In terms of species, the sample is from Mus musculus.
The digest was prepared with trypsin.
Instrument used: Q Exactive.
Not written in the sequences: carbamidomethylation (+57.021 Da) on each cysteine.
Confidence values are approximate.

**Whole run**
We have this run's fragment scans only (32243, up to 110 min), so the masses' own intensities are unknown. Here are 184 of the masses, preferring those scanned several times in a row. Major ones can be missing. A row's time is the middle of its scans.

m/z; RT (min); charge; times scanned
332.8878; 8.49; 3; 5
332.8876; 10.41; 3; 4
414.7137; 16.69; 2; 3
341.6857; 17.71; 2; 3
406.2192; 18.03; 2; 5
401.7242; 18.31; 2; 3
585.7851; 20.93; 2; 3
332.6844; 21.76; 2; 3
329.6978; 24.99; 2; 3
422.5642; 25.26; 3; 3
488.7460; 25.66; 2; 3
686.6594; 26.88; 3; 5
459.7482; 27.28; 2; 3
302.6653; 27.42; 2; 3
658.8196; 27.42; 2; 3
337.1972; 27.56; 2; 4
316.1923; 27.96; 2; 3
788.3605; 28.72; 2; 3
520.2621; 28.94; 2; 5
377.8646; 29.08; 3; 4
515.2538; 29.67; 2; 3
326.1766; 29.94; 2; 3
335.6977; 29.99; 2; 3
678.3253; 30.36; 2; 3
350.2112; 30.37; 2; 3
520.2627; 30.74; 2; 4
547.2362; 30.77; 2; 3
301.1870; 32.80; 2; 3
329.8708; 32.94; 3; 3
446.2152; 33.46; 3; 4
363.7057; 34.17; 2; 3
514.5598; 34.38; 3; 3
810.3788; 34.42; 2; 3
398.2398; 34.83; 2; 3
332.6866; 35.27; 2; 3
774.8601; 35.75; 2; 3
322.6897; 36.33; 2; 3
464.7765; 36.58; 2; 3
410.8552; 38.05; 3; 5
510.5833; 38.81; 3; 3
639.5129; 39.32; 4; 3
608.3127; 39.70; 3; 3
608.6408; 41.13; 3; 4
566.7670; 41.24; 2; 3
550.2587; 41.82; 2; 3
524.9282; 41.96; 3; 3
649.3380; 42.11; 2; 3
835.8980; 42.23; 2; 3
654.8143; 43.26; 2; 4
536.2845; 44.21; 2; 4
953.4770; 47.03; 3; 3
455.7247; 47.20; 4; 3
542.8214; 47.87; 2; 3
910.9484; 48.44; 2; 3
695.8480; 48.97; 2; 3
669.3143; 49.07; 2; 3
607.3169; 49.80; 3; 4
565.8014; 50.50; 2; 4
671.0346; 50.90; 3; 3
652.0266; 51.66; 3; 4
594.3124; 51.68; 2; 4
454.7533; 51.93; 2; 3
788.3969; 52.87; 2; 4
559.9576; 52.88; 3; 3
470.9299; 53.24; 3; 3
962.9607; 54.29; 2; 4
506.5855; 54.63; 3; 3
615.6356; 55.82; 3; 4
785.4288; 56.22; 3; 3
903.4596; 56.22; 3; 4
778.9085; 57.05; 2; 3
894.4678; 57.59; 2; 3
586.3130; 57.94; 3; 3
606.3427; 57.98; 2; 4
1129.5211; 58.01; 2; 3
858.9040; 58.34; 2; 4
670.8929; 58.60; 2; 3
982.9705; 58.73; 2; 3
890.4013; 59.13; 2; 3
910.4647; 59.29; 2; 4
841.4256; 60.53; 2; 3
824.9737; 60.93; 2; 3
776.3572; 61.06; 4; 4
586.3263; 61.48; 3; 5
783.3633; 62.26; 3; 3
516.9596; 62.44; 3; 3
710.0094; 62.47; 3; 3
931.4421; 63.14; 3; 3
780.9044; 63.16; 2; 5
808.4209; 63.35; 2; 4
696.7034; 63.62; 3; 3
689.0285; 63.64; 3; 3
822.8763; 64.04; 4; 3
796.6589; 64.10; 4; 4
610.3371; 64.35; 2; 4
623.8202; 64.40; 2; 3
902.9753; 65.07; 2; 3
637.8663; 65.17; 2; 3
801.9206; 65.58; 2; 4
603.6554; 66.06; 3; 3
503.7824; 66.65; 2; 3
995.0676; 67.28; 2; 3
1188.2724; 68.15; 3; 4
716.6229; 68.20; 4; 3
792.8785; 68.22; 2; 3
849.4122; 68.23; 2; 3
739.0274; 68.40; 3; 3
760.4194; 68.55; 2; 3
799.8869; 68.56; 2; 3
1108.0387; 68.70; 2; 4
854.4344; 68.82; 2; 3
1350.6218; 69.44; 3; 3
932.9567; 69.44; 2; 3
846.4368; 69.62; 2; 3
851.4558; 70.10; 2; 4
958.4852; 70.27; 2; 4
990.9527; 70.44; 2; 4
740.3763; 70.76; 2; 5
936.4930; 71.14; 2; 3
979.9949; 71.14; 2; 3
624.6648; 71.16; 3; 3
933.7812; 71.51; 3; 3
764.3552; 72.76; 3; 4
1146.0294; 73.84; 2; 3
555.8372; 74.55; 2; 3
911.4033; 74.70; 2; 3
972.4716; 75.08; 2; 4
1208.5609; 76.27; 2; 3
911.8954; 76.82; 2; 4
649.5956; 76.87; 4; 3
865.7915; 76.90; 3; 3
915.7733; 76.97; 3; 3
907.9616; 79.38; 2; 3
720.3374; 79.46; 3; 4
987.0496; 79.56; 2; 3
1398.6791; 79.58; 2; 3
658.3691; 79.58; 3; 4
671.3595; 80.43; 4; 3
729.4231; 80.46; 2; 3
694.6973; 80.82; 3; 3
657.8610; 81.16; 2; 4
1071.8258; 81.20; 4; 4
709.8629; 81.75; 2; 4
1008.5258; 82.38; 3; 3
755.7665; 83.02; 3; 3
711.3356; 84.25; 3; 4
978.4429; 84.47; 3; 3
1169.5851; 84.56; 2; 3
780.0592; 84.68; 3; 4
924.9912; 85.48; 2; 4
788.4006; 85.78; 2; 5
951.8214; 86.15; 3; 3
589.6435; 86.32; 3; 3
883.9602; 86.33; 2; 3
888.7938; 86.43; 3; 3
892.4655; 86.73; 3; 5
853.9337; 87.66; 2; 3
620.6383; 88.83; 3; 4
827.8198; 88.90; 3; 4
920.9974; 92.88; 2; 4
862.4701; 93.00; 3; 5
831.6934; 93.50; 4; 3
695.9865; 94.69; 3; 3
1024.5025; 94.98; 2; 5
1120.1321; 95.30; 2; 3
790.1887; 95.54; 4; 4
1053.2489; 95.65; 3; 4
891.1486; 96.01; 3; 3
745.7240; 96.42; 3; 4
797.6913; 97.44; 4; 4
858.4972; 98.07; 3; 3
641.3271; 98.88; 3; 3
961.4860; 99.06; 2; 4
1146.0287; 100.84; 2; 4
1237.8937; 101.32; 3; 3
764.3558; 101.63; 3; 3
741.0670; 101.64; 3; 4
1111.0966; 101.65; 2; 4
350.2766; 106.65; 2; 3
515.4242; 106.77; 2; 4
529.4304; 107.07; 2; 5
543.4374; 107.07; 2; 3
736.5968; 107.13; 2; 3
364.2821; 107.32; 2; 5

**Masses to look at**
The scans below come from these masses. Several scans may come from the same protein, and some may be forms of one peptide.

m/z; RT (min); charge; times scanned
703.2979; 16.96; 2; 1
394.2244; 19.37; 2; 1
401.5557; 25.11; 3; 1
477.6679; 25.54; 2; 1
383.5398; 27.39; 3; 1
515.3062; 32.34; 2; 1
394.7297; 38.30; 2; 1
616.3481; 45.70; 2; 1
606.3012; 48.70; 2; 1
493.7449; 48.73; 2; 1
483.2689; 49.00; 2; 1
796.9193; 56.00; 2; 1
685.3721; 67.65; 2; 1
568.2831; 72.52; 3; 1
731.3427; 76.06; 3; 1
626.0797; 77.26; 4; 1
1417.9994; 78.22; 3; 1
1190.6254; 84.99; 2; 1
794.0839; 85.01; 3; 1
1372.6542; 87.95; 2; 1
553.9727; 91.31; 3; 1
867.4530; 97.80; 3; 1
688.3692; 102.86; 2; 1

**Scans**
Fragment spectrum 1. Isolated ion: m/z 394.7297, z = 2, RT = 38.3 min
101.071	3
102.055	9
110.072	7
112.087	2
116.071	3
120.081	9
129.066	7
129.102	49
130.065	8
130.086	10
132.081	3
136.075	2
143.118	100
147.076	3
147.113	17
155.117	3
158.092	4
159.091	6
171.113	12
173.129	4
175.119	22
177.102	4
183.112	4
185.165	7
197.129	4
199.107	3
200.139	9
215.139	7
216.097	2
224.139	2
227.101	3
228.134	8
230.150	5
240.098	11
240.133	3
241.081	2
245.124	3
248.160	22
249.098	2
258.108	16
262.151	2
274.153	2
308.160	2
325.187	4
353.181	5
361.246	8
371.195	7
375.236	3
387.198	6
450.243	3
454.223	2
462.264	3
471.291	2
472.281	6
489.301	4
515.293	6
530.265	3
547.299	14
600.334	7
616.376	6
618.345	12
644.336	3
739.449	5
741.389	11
Peptide call: GLEQLTK
Assignment confidence: 0.98
Next best: none in contention
Ions assigned: 101.07 -> Q immonium, 102.06 -> E immonium, 129.10 -> y1-H2O, 130.09 -> y1-NH3, 143.12 -> a2, 147.11 -> y1, 171.11 -> b2, 230.15 -> y2-H2O, 248.16 -> y2, 353.18 -> int LEQ-H2O, 361.25 -> y3, 371.20 -> int LEQ, 471.29 -> y4-H2O, 472.28 -> y4-NH3, 489.30 -> y4, 600.33 -> y5-H2O, 618.35 -> y5

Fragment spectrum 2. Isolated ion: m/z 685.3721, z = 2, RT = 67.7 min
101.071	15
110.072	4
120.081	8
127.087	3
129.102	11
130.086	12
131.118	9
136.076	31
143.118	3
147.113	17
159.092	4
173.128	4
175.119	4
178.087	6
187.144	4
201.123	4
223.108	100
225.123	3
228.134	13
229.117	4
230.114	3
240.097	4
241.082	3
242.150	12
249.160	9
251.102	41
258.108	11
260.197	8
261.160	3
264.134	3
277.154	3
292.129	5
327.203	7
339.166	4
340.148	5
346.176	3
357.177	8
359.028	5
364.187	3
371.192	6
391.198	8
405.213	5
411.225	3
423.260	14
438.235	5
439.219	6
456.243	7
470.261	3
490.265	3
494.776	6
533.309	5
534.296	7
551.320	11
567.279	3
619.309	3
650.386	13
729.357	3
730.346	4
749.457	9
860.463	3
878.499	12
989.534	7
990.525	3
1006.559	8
Peptide call: SYIQEVVQYIK
Assignment confidence: 0.99
Next best: none in contention
Ions assigned: 101.07 -> Q immonium, 129.10 -> y1-H2O, 130.09 -> y1-NH3, 136.08 -> Y immonium, 147.11 -> y1, 201.12 -> int EV-CO, 223.11 -> a2, 228.13 -> int VQ, 229.12 -> int EV, 230.11 -> int QE-CO, 240.10 -> int QE-H2O, 242.15 -> int IQ, 249.16 -> int YI-CO, 251.10 -> b2, 258.11 -> int QE, 260.20 -> y2, 264.13 -> int QY-CO, 277.15 -> int YI, 292.13 -> int QY, 327.20 -> int VVQ, 339.17 -> int QEV-H2O, 346.18 -> b3-H2O, 357.18 -> int QEV, 364.19 -> b3, 371.19 -> int IQE, 391.20 -> int VQY, 405.21 -> int YIQ, 423.26 -> y3, 456.24 -> int QEVV, 470.26 -> int IQEV, 490.27 -> int VVQY, 494.78 -> y8-H2O++, 533.31 -> y4-H2O, 534.30 -> y4-NH3, 551.32 -> y4, 650.39 -> y5, 749.46 -> y6, 878.50 -> y7, 989.53 -> y8-NH3, 1006.56 -> y8

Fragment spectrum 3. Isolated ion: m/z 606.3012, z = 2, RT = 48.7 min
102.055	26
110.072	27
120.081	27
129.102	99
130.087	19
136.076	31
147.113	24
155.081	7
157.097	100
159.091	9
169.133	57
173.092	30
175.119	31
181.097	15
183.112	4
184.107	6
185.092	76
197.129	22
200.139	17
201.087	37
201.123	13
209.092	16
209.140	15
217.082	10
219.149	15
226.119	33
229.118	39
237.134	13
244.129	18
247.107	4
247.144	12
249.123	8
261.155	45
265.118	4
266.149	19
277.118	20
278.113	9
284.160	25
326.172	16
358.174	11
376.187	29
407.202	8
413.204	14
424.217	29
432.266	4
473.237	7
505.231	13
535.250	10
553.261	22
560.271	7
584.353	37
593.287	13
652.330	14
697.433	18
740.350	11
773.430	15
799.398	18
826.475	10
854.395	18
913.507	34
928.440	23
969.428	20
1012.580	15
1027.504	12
Peptide call: SPVEFVEYNK
Assignment confidence: 0.99
Next best: none in contention
Ions assigned: 102.06 -> E immonium, 120.08 -> F immonium, 129.10 -> y1-H2O, 130.09 -> y1-NH3, 136.08 -> Y immonium, 147.11 -> y1, 157.10 -> a2, 185.09 -> b2, 244.13 -> y2-NH3, 261.16 -> y2, 266.15 -> b3-H2O, 284.16 -> b3, 326.17 -> int PVE, 358.17 -> int VEF-H2O, 376.19 -> int VEF, 413.20 -> b4, 424.22 -> y3, 473.24 -> int PVEF, 505.23 -> int EFVE, 535.25 -> y4-H2O, 553.26 -> y4, 560.27 -> b5, 652.33 -> y5, 799.40 -> y6, 928.44 -> y7, 1027.50 -> y8

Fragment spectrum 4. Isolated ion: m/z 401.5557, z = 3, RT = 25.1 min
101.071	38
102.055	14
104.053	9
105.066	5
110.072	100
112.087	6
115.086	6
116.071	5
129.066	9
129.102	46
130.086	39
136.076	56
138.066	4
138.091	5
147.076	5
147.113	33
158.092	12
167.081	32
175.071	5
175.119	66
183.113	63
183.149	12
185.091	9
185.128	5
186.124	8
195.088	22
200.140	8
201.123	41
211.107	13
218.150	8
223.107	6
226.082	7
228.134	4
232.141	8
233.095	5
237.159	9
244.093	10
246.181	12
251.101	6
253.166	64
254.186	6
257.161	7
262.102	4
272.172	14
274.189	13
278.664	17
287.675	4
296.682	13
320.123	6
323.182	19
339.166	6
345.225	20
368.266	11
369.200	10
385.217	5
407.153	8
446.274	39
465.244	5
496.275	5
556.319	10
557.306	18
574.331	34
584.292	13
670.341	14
Peptide call: HGKPISSSYVK
Assignment confidence: 0.99
Next best: none in contention
Ions assigned: 110.07 -> H immonium, 129.10 -> y1-H2O, 130.09 -> y1-NH3, 136.08 -> Y immonium, 147.11 -> y1, 195.09 -> b2, 244.09 -> int SSS-H2O, 246.18 -> y2, 262.10 -> int SSS, 323.18 -> b3, 496.28 -> y4, 670.34 -> y6

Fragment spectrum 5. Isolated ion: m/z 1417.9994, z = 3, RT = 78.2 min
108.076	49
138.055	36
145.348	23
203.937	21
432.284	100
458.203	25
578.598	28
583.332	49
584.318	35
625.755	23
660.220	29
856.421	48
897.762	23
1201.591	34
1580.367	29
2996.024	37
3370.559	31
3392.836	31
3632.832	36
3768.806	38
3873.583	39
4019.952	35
Peptide call: ISESTAQNYAHLTIAGLVGSIDNDFCGTDMTIGTDSALHR
Assignment confidence: 0.60
Next best: anything else 0.40
Ions assigned: 583.33 -> y5, 856.42 -> y8, 1201.59 -> y11

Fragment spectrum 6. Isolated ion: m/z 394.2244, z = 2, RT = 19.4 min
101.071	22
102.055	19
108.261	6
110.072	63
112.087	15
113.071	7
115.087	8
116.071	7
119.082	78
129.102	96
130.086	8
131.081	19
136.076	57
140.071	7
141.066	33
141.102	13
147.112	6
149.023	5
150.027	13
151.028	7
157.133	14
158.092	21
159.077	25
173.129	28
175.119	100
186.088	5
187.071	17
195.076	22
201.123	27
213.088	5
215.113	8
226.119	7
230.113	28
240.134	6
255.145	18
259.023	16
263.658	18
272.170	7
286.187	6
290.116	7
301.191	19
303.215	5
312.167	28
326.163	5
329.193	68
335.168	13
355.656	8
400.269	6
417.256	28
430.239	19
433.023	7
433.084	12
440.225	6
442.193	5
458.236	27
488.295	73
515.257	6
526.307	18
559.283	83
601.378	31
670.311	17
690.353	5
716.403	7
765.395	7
Peptide call: ADLANKR
Assignment confidence: 0.99
Next best: none in contention
Ions assigned: 112.09 -> R-NH3 immonium, 158.09 -> y1-NH3, 159.08 -> a2, 175.12 -> y1, 187.07 -> b2, 286.19 -> y2-NH3, 301.19 -> y5++, 303.22 -> y2, 417.26 -> y3, 488.30 -> y4, 601.38 -> y5, 716.40 -> y6

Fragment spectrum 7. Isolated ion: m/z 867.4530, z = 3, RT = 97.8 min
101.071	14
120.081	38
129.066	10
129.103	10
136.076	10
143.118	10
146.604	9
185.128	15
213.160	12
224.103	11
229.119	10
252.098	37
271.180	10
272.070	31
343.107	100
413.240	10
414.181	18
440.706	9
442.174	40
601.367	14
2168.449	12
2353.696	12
Peptide call: [Gln->pyro-Glu]-QCAVVELALDTIKQYFHAGGVGLK
Assignment confidence: 0.60
Next best: anything else 0.40
Ions assigned: 101.07 -> Q immonium, 120.08 -> F immonium, 129.07 -> int AG, 129.10 -> y1-H2O, 136.08 -> Y immonium, 185.13 -> int LA, 229.12 -> int VE, 272.07 -> b2, 343.11 -> b3, 413.24 -> int VELA, 414.18 -> a4, 442.17 -> b4, 601.37 -> y7

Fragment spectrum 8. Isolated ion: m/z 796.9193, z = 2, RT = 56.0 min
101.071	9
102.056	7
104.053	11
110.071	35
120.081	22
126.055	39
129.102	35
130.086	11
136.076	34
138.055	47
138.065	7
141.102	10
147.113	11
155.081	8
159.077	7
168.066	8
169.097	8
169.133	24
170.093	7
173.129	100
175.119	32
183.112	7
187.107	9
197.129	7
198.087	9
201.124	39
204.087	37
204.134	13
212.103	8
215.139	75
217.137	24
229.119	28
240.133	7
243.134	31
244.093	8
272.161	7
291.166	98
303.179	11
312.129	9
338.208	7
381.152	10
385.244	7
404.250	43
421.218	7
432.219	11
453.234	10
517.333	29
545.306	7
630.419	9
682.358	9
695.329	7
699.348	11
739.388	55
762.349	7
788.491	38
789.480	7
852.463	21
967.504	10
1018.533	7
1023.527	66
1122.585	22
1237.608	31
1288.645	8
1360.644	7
Peptide call: ELLDVGNIGHLEQR
Assignment confidence: 0.99
Next best: none in contention
Ions assigned: 101.07 -> Q immonium, 102.06 -> a1, 110.07 -> H immonium, 175.12 -> y1, 215.14 -> a2, 243.13 -> b2, 303.18 -> y2, 338.21 -> b3-H2O, 432.22 -> y3, 453.23 -> b4-H2O, 545.31 -> y4, 682.36 -> y5, 739.39 -> y6, 852.46 -> y7, 1023.53 -> y9, 1122.59 -> y10, 1237.61 -> y11

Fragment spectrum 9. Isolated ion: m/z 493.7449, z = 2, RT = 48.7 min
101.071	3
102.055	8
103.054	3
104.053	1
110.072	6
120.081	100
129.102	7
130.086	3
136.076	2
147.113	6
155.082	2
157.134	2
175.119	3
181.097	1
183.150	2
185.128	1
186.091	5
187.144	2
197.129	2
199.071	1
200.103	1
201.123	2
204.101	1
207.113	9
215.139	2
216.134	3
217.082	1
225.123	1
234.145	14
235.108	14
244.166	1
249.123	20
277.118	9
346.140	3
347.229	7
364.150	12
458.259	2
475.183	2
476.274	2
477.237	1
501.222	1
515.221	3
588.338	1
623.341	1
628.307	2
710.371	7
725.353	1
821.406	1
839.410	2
Peptide call: FESFEISK
Assignment confidence: 0.99
Next best: none in contention
Ions assigned: 102.06 -> E immonium, 120.08 -> F immonium, 129.10 -> y1-H2O, 130.09 -> y1-NH3, 147.11 -> y1, 199.07 -> int ES-H2O, 201.12 -> int IS, 207.11 -> int SF-CO, 216.13 -> y2-H2O, 217.08 -> int ES, 234.15 -> y2, 235.11 -> int SF, 249.12 -> a2, 277.12 -> b2, 346.14 -> b3-H2O, 347.23 -> y3, 364.15 -> b3, 458.26 -> y4-H2O, 476.27 -> y4, 477.24 -> int SFEI, 623.34 -> y5, 710.37 -> y6, 821.41 -> y7-H2O, 839.41 -> y7

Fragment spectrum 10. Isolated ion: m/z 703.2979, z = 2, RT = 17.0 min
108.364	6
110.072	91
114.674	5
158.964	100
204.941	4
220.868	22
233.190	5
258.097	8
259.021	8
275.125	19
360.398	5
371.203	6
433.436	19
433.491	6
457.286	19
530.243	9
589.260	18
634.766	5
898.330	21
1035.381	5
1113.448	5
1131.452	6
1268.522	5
Peptide call: HHEDEIDHHSK and a sodium ion in place of a proton (+21.982 Da), position not fixed by the fragments
Assignment confidence: 0.40
Next best: anything else 0.60
Ions assigned: 110.07 -> H immonium, 275.13 -> b2, 371.20 -> y3, 634.77 -> y10++, 898.33 -> b7, 1035.38 -> b8, 1113.45 -> y9-H2O, 1268.52 -> y10

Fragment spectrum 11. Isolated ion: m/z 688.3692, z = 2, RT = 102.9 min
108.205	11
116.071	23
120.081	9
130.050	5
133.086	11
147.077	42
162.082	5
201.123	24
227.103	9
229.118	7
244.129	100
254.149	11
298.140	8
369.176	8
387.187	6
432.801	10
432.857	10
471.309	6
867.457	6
Peptide call: DLSALLAMFGLPQ
Assignment confidence: 0.90
Next best: none in contention
Ions assigned: 120.08 -> F immonium, 130.05 -> y1-NH3, 147.08 -> y1, 201.12 -> a2, 227.10 -> y2-NH3, 229.12 -> b2, 244.13 -> y2, 298.14 -> b3-H2O, 369.18 -> b4-H2O, 387.19 -> b4

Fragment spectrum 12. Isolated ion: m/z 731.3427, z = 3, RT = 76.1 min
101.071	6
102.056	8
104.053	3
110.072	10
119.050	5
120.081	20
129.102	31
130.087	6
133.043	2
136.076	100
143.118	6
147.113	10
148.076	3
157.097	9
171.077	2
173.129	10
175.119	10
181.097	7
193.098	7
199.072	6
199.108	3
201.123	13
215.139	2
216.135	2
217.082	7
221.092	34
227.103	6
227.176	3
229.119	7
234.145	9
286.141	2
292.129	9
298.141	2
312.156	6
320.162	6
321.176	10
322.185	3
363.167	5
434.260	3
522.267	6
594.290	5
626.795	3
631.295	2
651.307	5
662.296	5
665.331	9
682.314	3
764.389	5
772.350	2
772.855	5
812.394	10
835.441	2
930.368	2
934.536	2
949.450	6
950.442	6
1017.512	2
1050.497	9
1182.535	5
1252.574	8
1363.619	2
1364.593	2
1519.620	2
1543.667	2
Peptide call: YGVESIYQAMTHFACLSSK
Assignment confidence: 0.99
Next best: none in contention
Ions assigned: 101.07 -> Q immonium, 102.06 -> E immonium, 104.05 -> M immonium, 110.07 -> H immonium, 120.08 -> F immonium, 129.10 -> y1-H2O, 130.09 -> y1-NH3, 133.04 -> C(cam) immonium, 136.08 -> Y immonium, 147.11 -> y1, 157.10 -> int GV, 173.13 -> int SI-CO, 193.10 -> a2, 199.07 -> int ES-H2O, 201.12 -> int SI, 216.14 -> y2-H2O, 217.08 -> int ES, 221.09 -> b2, 229.12 -> int VE, 234.15 -> y2, 286.14 -> int GVE, 292.13 -> int YQ, 320.16 -> b3, 321.18 -> y3, 363.17 -> int YQA, 434.26 -> y4, 594.29 -> y5, 626.80 -> y11++, 665.33 -> y6, 682.31 -> b12-NH3++, 772.35 -> y13++, 812.39 -> b7, 949.45 -> y8, 1050.50 -> y9, 1252.57 -> y11, 1363.62 -> b12-NH3

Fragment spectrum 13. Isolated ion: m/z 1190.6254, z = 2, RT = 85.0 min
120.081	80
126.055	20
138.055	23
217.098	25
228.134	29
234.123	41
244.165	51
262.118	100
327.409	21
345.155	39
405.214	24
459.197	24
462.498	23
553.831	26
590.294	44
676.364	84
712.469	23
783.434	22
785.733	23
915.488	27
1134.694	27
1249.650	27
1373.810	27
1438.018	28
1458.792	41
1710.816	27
Peptide call: NFTNLFGQPLVCLLSPTAYPK
Assignment confidence: 0.90
Next best: none in contention
Ions assigned: 120.08 -> F immonium, 228.13 -> int NL, 234.12 -> a2, 244.17 -> y2, 262.12 -> b2, 345.16 -> b3-H2O, 459.20 -> b4-H2O, 590.29 -> b5, 676.36 -> y6, 1458.79 -> y13

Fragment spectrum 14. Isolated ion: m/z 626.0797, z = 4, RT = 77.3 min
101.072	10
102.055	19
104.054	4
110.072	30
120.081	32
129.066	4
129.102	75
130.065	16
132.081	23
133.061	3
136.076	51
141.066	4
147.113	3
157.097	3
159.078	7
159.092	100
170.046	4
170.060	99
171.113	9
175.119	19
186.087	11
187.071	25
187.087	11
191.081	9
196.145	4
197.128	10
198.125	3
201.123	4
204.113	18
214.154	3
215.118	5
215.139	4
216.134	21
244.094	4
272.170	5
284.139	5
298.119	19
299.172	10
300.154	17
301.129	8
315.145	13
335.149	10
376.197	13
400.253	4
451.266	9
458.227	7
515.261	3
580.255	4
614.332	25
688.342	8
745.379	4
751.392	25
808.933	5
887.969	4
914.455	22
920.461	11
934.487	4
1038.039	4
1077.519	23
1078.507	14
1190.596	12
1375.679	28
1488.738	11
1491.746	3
Peptide call: WQIGEIASKIGQLYYHYYLR
Assignment confidence: 0.99
Next best: none in contention
Ions assigned: 101.07 -> Q immonium, 102.06 -> E immonium, 110.07 -> H immonium, 136.08 -> Y immonium, 141.07 -> int AS-H2O, 159.08 -> int AS, 159.09 -> W immonium, 171.11 -> int IG, 175.12 -> y1, 186.09 -> int GQ, 187.07 -> int GE, 198.13 -> int SK-H2O, 216.13 -> int SK, 298.12 -> b2-NH3, 299.17 -> int QIG, 300.15 -> int IGE, 301.13 -> int YH, 315.15 -> b2, 376.20 -> y5++, 400.25 -> int IASK, 451.27 -> y3, 614.33 -> y4, 688.34 -> y10++, 751.39 -> y5, 808.93 -> y12++, 887.97 -> y14++, 914.46 -> y6, 1077.52 -> y7, 1190.60 -> y8, 1375.68 -> y10

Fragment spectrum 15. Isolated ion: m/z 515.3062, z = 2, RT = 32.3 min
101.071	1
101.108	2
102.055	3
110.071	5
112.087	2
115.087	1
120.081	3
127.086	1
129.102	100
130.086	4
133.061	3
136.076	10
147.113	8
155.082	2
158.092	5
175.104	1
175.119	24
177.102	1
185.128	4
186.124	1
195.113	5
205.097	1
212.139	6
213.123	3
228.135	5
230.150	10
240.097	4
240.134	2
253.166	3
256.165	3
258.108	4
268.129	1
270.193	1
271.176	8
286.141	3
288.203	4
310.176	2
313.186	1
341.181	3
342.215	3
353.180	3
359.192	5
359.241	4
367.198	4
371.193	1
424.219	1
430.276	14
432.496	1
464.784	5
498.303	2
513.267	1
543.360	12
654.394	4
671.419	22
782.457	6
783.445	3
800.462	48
Peptide call: TKEQLAALR
Assignment confidence: 0.99
Next best: none in contention
Ions assigned: 101.07 -> Q immonium, 101.11 -> K immonium, 102.06 -> E immonium, 112.09 -> R-NH3 immonium, 158.09 -> y1-NH3, 175.12 -> y1, 185.13 -> int LA, 212.14 -> b2-H2O, 213.12 -> b2-NH3, 230.15 -> b2, 240.10 -> int EQ-H2O, 256.17 -> int LAA, 258.11 -> int EQ, 270.19 -> y2-H2O, 271.18 -> y2-NH3, 288.20 -> y2, 313.19 -> int QLA, 341.18 -> b3-H2O, 342.22 -> y3-NH3, 353.18 -> int EQL-H2O, 359.19 -> b3, 359.24 -> y3, 371.19 -> int EQL, 430.28 -> y4, 464.78 -> y8++, 543.36 -> y5, 654.39 -> y6-NH3, 671.42 -> y6, 782.46 -> y7-H2O, 800.46 -> y7

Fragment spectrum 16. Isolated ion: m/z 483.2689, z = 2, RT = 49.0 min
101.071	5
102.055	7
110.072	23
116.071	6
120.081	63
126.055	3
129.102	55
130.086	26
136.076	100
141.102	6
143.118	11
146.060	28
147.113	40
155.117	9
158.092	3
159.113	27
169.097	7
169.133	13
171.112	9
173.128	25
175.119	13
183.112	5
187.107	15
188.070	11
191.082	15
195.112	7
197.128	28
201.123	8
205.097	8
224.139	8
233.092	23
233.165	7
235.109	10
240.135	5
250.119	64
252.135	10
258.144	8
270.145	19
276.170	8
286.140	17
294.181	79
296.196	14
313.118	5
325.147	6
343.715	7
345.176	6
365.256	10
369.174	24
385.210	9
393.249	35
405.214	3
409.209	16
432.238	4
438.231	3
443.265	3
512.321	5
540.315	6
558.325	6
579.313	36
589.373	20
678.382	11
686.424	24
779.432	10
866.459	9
Peptide call: VSTVGIDFK
Assignment confidence: 0.99
Next best: none in contention
Ions assigned: 120.08 -> F immonium, 129.10 -> y1-H2O, 130.09 -> y1-NH3, 147.11 -> y1, 159.11 -> a2, 169.10 -> b2-H2O, 187.11 -> b2, 240.14 -> int TVG-H2O, 258.14 -> int TVG, 270.15 -> b3-H2O, 276.17 -> y2-H2O, 286.14 -> int GID, 294.18 -> y2, 345.18 -> int STVG, 385.21 -> int VGID, 409.21 -> y3, 579.31 -> y5, 678.38 -> y6, 779.43 -> y7, 866.46 -> y8

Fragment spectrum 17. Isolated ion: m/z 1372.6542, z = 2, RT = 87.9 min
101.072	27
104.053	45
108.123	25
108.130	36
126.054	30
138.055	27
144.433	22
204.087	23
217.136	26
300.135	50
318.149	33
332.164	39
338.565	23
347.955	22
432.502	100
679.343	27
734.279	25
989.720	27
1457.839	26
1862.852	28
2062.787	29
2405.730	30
Peptide call: VSMILQSPAFCEELESMIQEQFK
Assignment confidence: 0.60
Next best: anything else 0.40
Ions assigned: 101.07 -> Q immonium, 104.05 -> M immonium, 300.14 -> b3-H2O, 318.15 -> b3, 332.16 -> int SMI, 679.34 -> y5, 734.28 -> int PAFCEE

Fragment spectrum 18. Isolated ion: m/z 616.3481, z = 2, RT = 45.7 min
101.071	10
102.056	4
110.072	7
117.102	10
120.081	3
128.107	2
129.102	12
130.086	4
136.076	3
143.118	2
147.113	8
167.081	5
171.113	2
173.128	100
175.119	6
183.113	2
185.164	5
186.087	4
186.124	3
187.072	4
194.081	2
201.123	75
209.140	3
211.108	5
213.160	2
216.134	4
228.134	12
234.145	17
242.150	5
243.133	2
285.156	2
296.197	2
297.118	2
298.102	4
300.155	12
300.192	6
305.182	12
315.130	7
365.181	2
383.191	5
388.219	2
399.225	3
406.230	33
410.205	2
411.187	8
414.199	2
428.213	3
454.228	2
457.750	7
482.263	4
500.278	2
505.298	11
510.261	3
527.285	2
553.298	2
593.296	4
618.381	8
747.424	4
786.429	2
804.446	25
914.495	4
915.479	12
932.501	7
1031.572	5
Peptide call: SLVQGELVTASK
Assignment confidence: 0.99
Next best: none in contention
Ions assigned: 101.07 -> Q immonium, 102.06 -> E immonium, 129.10 -> y1-H2O, 130.09 -> y1-NH3, 147.11 -> y1, 173.13 -> a2, 183.11 -> b2-H2O, 185.16 -> int LV-CO, 186.09 -> int QG, 187.07 -> int GE, 201.12 -> b2, 213.16 -> int LV, 216.13 -> y2-H2O, 228.13 -> int VQ, 234.15 -> y2, 243.13 -> int EL, 285.16 -> int VQG, 297.12 -> int QGE-H2O, 300.16 -> int GEL, 300.19 -> b3, 305.18 -> y3, 315.13 -> int QGE, 388.22 -> y4-H2O, 399.23 -> int GELV, 406.23 -> y4, 414.20 -> int VQGE, 428.21 -> int QGEL, 457.75 -> y9-H2O++, 505.30 -> y5, 618.38 -> y6, 747.42 -> y7, 786.43 -> y8-H2O, 804.45 -> y8, 914.50 -> y9-H2O, 915.48 -> y9-NH3, 932.50 -> y9, 1031.57 -> y10

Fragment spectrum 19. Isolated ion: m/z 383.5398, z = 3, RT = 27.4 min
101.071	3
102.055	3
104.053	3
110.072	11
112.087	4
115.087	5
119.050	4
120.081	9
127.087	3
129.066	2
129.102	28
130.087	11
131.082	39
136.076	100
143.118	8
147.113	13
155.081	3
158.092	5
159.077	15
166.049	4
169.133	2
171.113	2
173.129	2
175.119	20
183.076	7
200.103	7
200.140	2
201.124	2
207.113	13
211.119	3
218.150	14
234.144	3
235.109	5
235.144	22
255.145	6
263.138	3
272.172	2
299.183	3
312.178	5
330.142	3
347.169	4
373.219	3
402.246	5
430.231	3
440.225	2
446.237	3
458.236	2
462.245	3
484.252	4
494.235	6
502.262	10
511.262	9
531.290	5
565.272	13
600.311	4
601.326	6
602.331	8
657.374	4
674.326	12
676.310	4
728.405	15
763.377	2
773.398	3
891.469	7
Peptide call: SAVYAARPDAK
Assignment confidence: 0.99
Next best: none in contention
Ions assigned: 112.09 -> R-NH3 immonium, 129.10 -> y1-H2O, 130.09 -> y1-NH3, 131.08 -> a2, 136.08 -> Y immonium, 143.12 -> int AV-CO, 147.11 -> y1, 159.08 -> b2, 171.11 -> int AV, 200.14 -> y2-H2O, 201.12 -> y2-NH3, 207.11 -> int YA-CO, 218.15 -> y2, 235.11 -> int YA, 235.14 -> int VY-CO, 263.14 -> int VY, 299.18 -> int AAR, 430.23 -> y4, 440.23 -> int ARPD, 446.24 -> y8++, 462.25 -> int YAAR, 531.29 -> y10++, 657.37 -> y6, 728.41 -> y7, 891.47 -> y8

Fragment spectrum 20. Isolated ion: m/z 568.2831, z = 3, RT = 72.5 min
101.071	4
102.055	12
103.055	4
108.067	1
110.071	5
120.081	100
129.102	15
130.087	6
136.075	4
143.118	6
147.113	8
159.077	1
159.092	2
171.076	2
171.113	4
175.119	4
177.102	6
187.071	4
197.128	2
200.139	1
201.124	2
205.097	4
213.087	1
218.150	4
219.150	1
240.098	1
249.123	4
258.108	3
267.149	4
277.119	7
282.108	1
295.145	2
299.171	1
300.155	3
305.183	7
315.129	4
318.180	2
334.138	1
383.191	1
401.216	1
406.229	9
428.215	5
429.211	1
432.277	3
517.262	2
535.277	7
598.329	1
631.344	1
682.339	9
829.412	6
Peptide call: LGEQLGFEFFETSAK
Assignment confidence: 0.99
Next best: none in contention
Ions assigned: 101.07 -> Q immonium, 102.06 -> E immonium, 120.08 -> F immonium, 129.10 -> y1-H2O, 130.09 -> y1-NH3, 143.12 -> a2, 147.11 -> y1, 159.08 -> int SA, 171.11 -> b2, 177.10 -> int GF-CO, 187.07 -> int GE, 200.14 -> y2-H2O, 201.12 -> y2-NH3, 205.10 -> int GF, 218.15 -> y2, 240.10 -> int EQ-H2O, 249.12 -> int FE-CO, 258.11 -> int EQ, 267.15 -> int FF-CO, 277.12 -> int FE, 295.15 -> int FF, 299.17 -> int QLG, 300.16 -> b3, 305.18 -> y3, 315.13 -> int GEQ, 318.18 -> int LGF, 334.14 -> int GFE, 406.23 -> y4, 428.22 -> b4, 517.26 -> y5-H2O, 535.28 -> y5, 598.33 -> b6, 682.34 -> y6, 829.41 -> y7

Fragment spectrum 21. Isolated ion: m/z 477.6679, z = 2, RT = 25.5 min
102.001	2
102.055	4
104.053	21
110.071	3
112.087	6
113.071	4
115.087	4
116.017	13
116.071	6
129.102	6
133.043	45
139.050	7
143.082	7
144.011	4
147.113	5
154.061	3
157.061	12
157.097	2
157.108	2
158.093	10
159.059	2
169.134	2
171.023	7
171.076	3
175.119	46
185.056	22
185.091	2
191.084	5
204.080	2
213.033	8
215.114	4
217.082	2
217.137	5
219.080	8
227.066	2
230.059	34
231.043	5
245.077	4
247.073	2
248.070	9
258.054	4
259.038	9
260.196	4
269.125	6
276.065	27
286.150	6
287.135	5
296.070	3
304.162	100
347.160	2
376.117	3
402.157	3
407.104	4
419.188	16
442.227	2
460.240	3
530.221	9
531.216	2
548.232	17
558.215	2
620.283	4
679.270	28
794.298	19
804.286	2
Peptide call: CDMEDER
Assignment confidence: 0.99
Next best: none in contention
Ions assigned: 102.06 -> E immonium, 104.05 -> M immonium, 112.09 -> R-NH3 immonium, 133.04 -> a1, 157.11 -> y1-H2O, 158.09 -> y1-NH3, 175.12 -> y1, 217.08 -> int ED-CO, 219.08 -> int DM-CO, 227.07 -> int ED-H2O, 245.08 -> int ED, 247.07 -> int DM, 248.07 -> a2, 258.05 -> b2-H2O, 276.07 -> b2, 286.15 -> y2-H2O, 287.14 -> y2-NH3, 304.16 -> y2, 376.12 -> int DME, 402.16 -> y3-NH3, 407.10 -> b3, 419.19 -> y3, 530.22 -> y4-H2O, 548.23 -> y4, 679.27 -> y5, 794.30 -> y6

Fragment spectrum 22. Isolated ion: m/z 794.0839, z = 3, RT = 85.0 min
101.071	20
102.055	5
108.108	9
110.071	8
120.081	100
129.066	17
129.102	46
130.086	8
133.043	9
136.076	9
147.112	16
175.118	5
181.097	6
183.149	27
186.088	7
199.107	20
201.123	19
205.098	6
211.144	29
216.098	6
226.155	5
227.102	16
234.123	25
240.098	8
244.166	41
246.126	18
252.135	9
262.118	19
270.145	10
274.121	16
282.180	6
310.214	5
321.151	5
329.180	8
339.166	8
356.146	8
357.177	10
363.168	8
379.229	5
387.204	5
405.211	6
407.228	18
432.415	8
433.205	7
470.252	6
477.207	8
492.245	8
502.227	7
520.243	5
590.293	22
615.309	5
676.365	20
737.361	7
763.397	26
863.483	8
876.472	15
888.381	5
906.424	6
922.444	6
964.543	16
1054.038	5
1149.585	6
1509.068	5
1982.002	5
The same neutral mass as scan 13, in a different charge state and at about the same time. The peaks in common include that scan's b2, b5, y2 and y6.
Peptide call: NFTNLFGQPLVCLLSPTAYPK
Assignment confidence: 0.99
Next best: none in contention
Ions assigned: 101.07 -> Q immonium, 120.08 -> F immonium, 129.10 -> y1-H2O, 130.09 -> y1-NH3, 133.04 -> C(cam) immonium, 136.08 -> Y immonium, 147.11 -> y1, 181.10 -> int PT-H2O, 183.15 -> int PL-CO, 186.09 -> int GQ, 199.11 -> int PT, 201.12 -> int LS, 205.10 -> int FG, 211.14 -> int PL, 216.10 -> int TN, 226.16 -> y2-H2O, 234.12 -> a2, 244.17 -> y2, 246.13 -> int CL-CO, 252.14 -> int PTA-H2O, 262.12 -> b2, 270.15 -> int PTA, 274.12 -> int CL, 310.21 -> int PLV, 329.18 -> int TNL, 357.18 -> int SPTA, 363.17 -> b3, 387.20 -> int CLL, 407.23 -> y3, 433.21 -> int PTAY, 477.21 -> b4, 590.29 -> b5, 676.37 -> y6, 737.36 -> b6, 763.40 -> y7, 922.44 -> b8, 1149.59 -> y10

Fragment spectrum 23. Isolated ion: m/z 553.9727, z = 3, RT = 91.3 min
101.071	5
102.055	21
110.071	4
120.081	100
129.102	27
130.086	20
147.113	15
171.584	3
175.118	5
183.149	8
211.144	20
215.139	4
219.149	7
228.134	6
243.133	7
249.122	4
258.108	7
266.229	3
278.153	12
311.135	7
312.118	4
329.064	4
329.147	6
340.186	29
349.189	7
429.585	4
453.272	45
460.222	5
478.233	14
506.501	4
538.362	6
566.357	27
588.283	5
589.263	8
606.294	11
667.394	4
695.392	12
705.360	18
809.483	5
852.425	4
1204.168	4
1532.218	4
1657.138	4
Peptide call: LPLEILEFVQEAMK
Assignment confidence: 0.98
Next best: none in contention
Ions assigned: 101.07 -> Q immonium, 102.06 -> E immonium, 120.08 -> F immonium, 129.10 -> y1-H2O, 130.09 -> y1-NH3, 147.11 -> y1, 183.15 -> a2, 211.14 -> b2, 215.14 -> int LE-CO, 228.13 -> int VQ, 243.13 -> int LE, 258.11 -> int QE, 278.15 -> y2, 311.14 -> int QEA-H2O, 329.15 -> int QEA, 340.19 -> int PLE, 349.19 -> y3, 453.27 -> b4, 460.22 -> y4-H2O, 478.23 -> y4, 538.36 -> a5, 566.36 -> b5, 588.28 -> y5-H2O, 589.26 -> y5-NH3, 606.29 -> y5, 705.36 -> y6, 852.43 -> y7

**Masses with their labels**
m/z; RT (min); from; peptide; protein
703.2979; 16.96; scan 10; HHEDEIDHHSK + a sodium ion in place of a proton (+21.982 Da) (site open) (only a guess); Atp5if1, if the peptide is right
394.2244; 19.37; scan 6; ADLANKR; Rab5a (or a close relative)
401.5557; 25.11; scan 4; HGKPISSSYVK; Pfkl
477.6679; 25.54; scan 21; CDMEDER; Rab3c (or a close relative)
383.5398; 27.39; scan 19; SAVYAARPDAK; Add1
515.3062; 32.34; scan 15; TKEQLAALR; Atp5if1
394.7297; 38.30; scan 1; GLEQLTK; Plcb1
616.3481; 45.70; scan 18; SLVQGELVTASK; Add1
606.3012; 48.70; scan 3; SPVEFVEYNK; Plcb1
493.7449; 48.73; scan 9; FESFEISK; Plcb1
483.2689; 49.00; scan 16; VSTVGIDFK; Rab3c (or a close relative)
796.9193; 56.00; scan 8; ELLDVGNIGHLEQR; Plcb1
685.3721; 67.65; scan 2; SYIQEVVQYIK; Plcb1
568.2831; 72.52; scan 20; LGEQLGFEFFETSAK; Rab3c
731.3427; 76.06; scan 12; YGVESIYQAMTHFACLSSK; Unc13a
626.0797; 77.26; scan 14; WQIGEIASKIGQLYYHYYLR; Scai
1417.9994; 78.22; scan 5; ISESTAQNYAHLTIAGLVGSIDNDFCGTDMTIGTDSALHR (uncertain); Pfkl, if the peptide is right
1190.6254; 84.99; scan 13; NFTNLFGQPLVCLLSPTAYPK; Scai
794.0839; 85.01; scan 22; NFTNLFGQPLVCLLSPTAYPK; Scai
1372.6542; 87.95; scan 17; VSMILQSPAFCEELESMIQEQFK (uncertain); Add1, if the peptide is right
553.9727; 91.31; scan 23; LPLEILEFVQEAMK; Plcb1
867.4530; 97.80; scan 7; [Gln->pyro-Glu]-QCAVVELALDTIKQYFHAGGVGLK (uncertain); Unc13a, if the peptide is right
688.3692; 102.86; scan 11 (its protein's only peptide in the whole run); DLSALLAMFGLPQ; Pex5 (rests on one peptide)

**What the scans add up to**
- Scans 1, 2, 3, 8, 9 and 23: 6 peptides of 1-phosphatidylinositol 4,5-bisphosphate phosphodiesterase beta-1 (Plcb1, Q9Z1B3). These scans cover residues 88-101, 552-559, 575-591, 1101-1111 and 1157-1170 of its 1216 residues.
- Scans 13, 14 and 22: 2 peptides of Protein SCAI (Scai, Q8C8N2). These scans cover residues 121-140 and 443-463 of its 606 residues.
- Scans 16, 20 and 21: 3 peptides of Ras-related protein Rab-3C (Rab3c, P62823). These scans cover residues 60-68, 145-151 and 161-175 of its 227 residues. 2 of the peptides could also come from a close relative.
- Scans 18 and 19: 2 peptides of Alpha-adducin (Add1, Q9QYC0). These scans cover residues 225-235 and 532-543 of its 735 residues. Scan 17 may belong here too.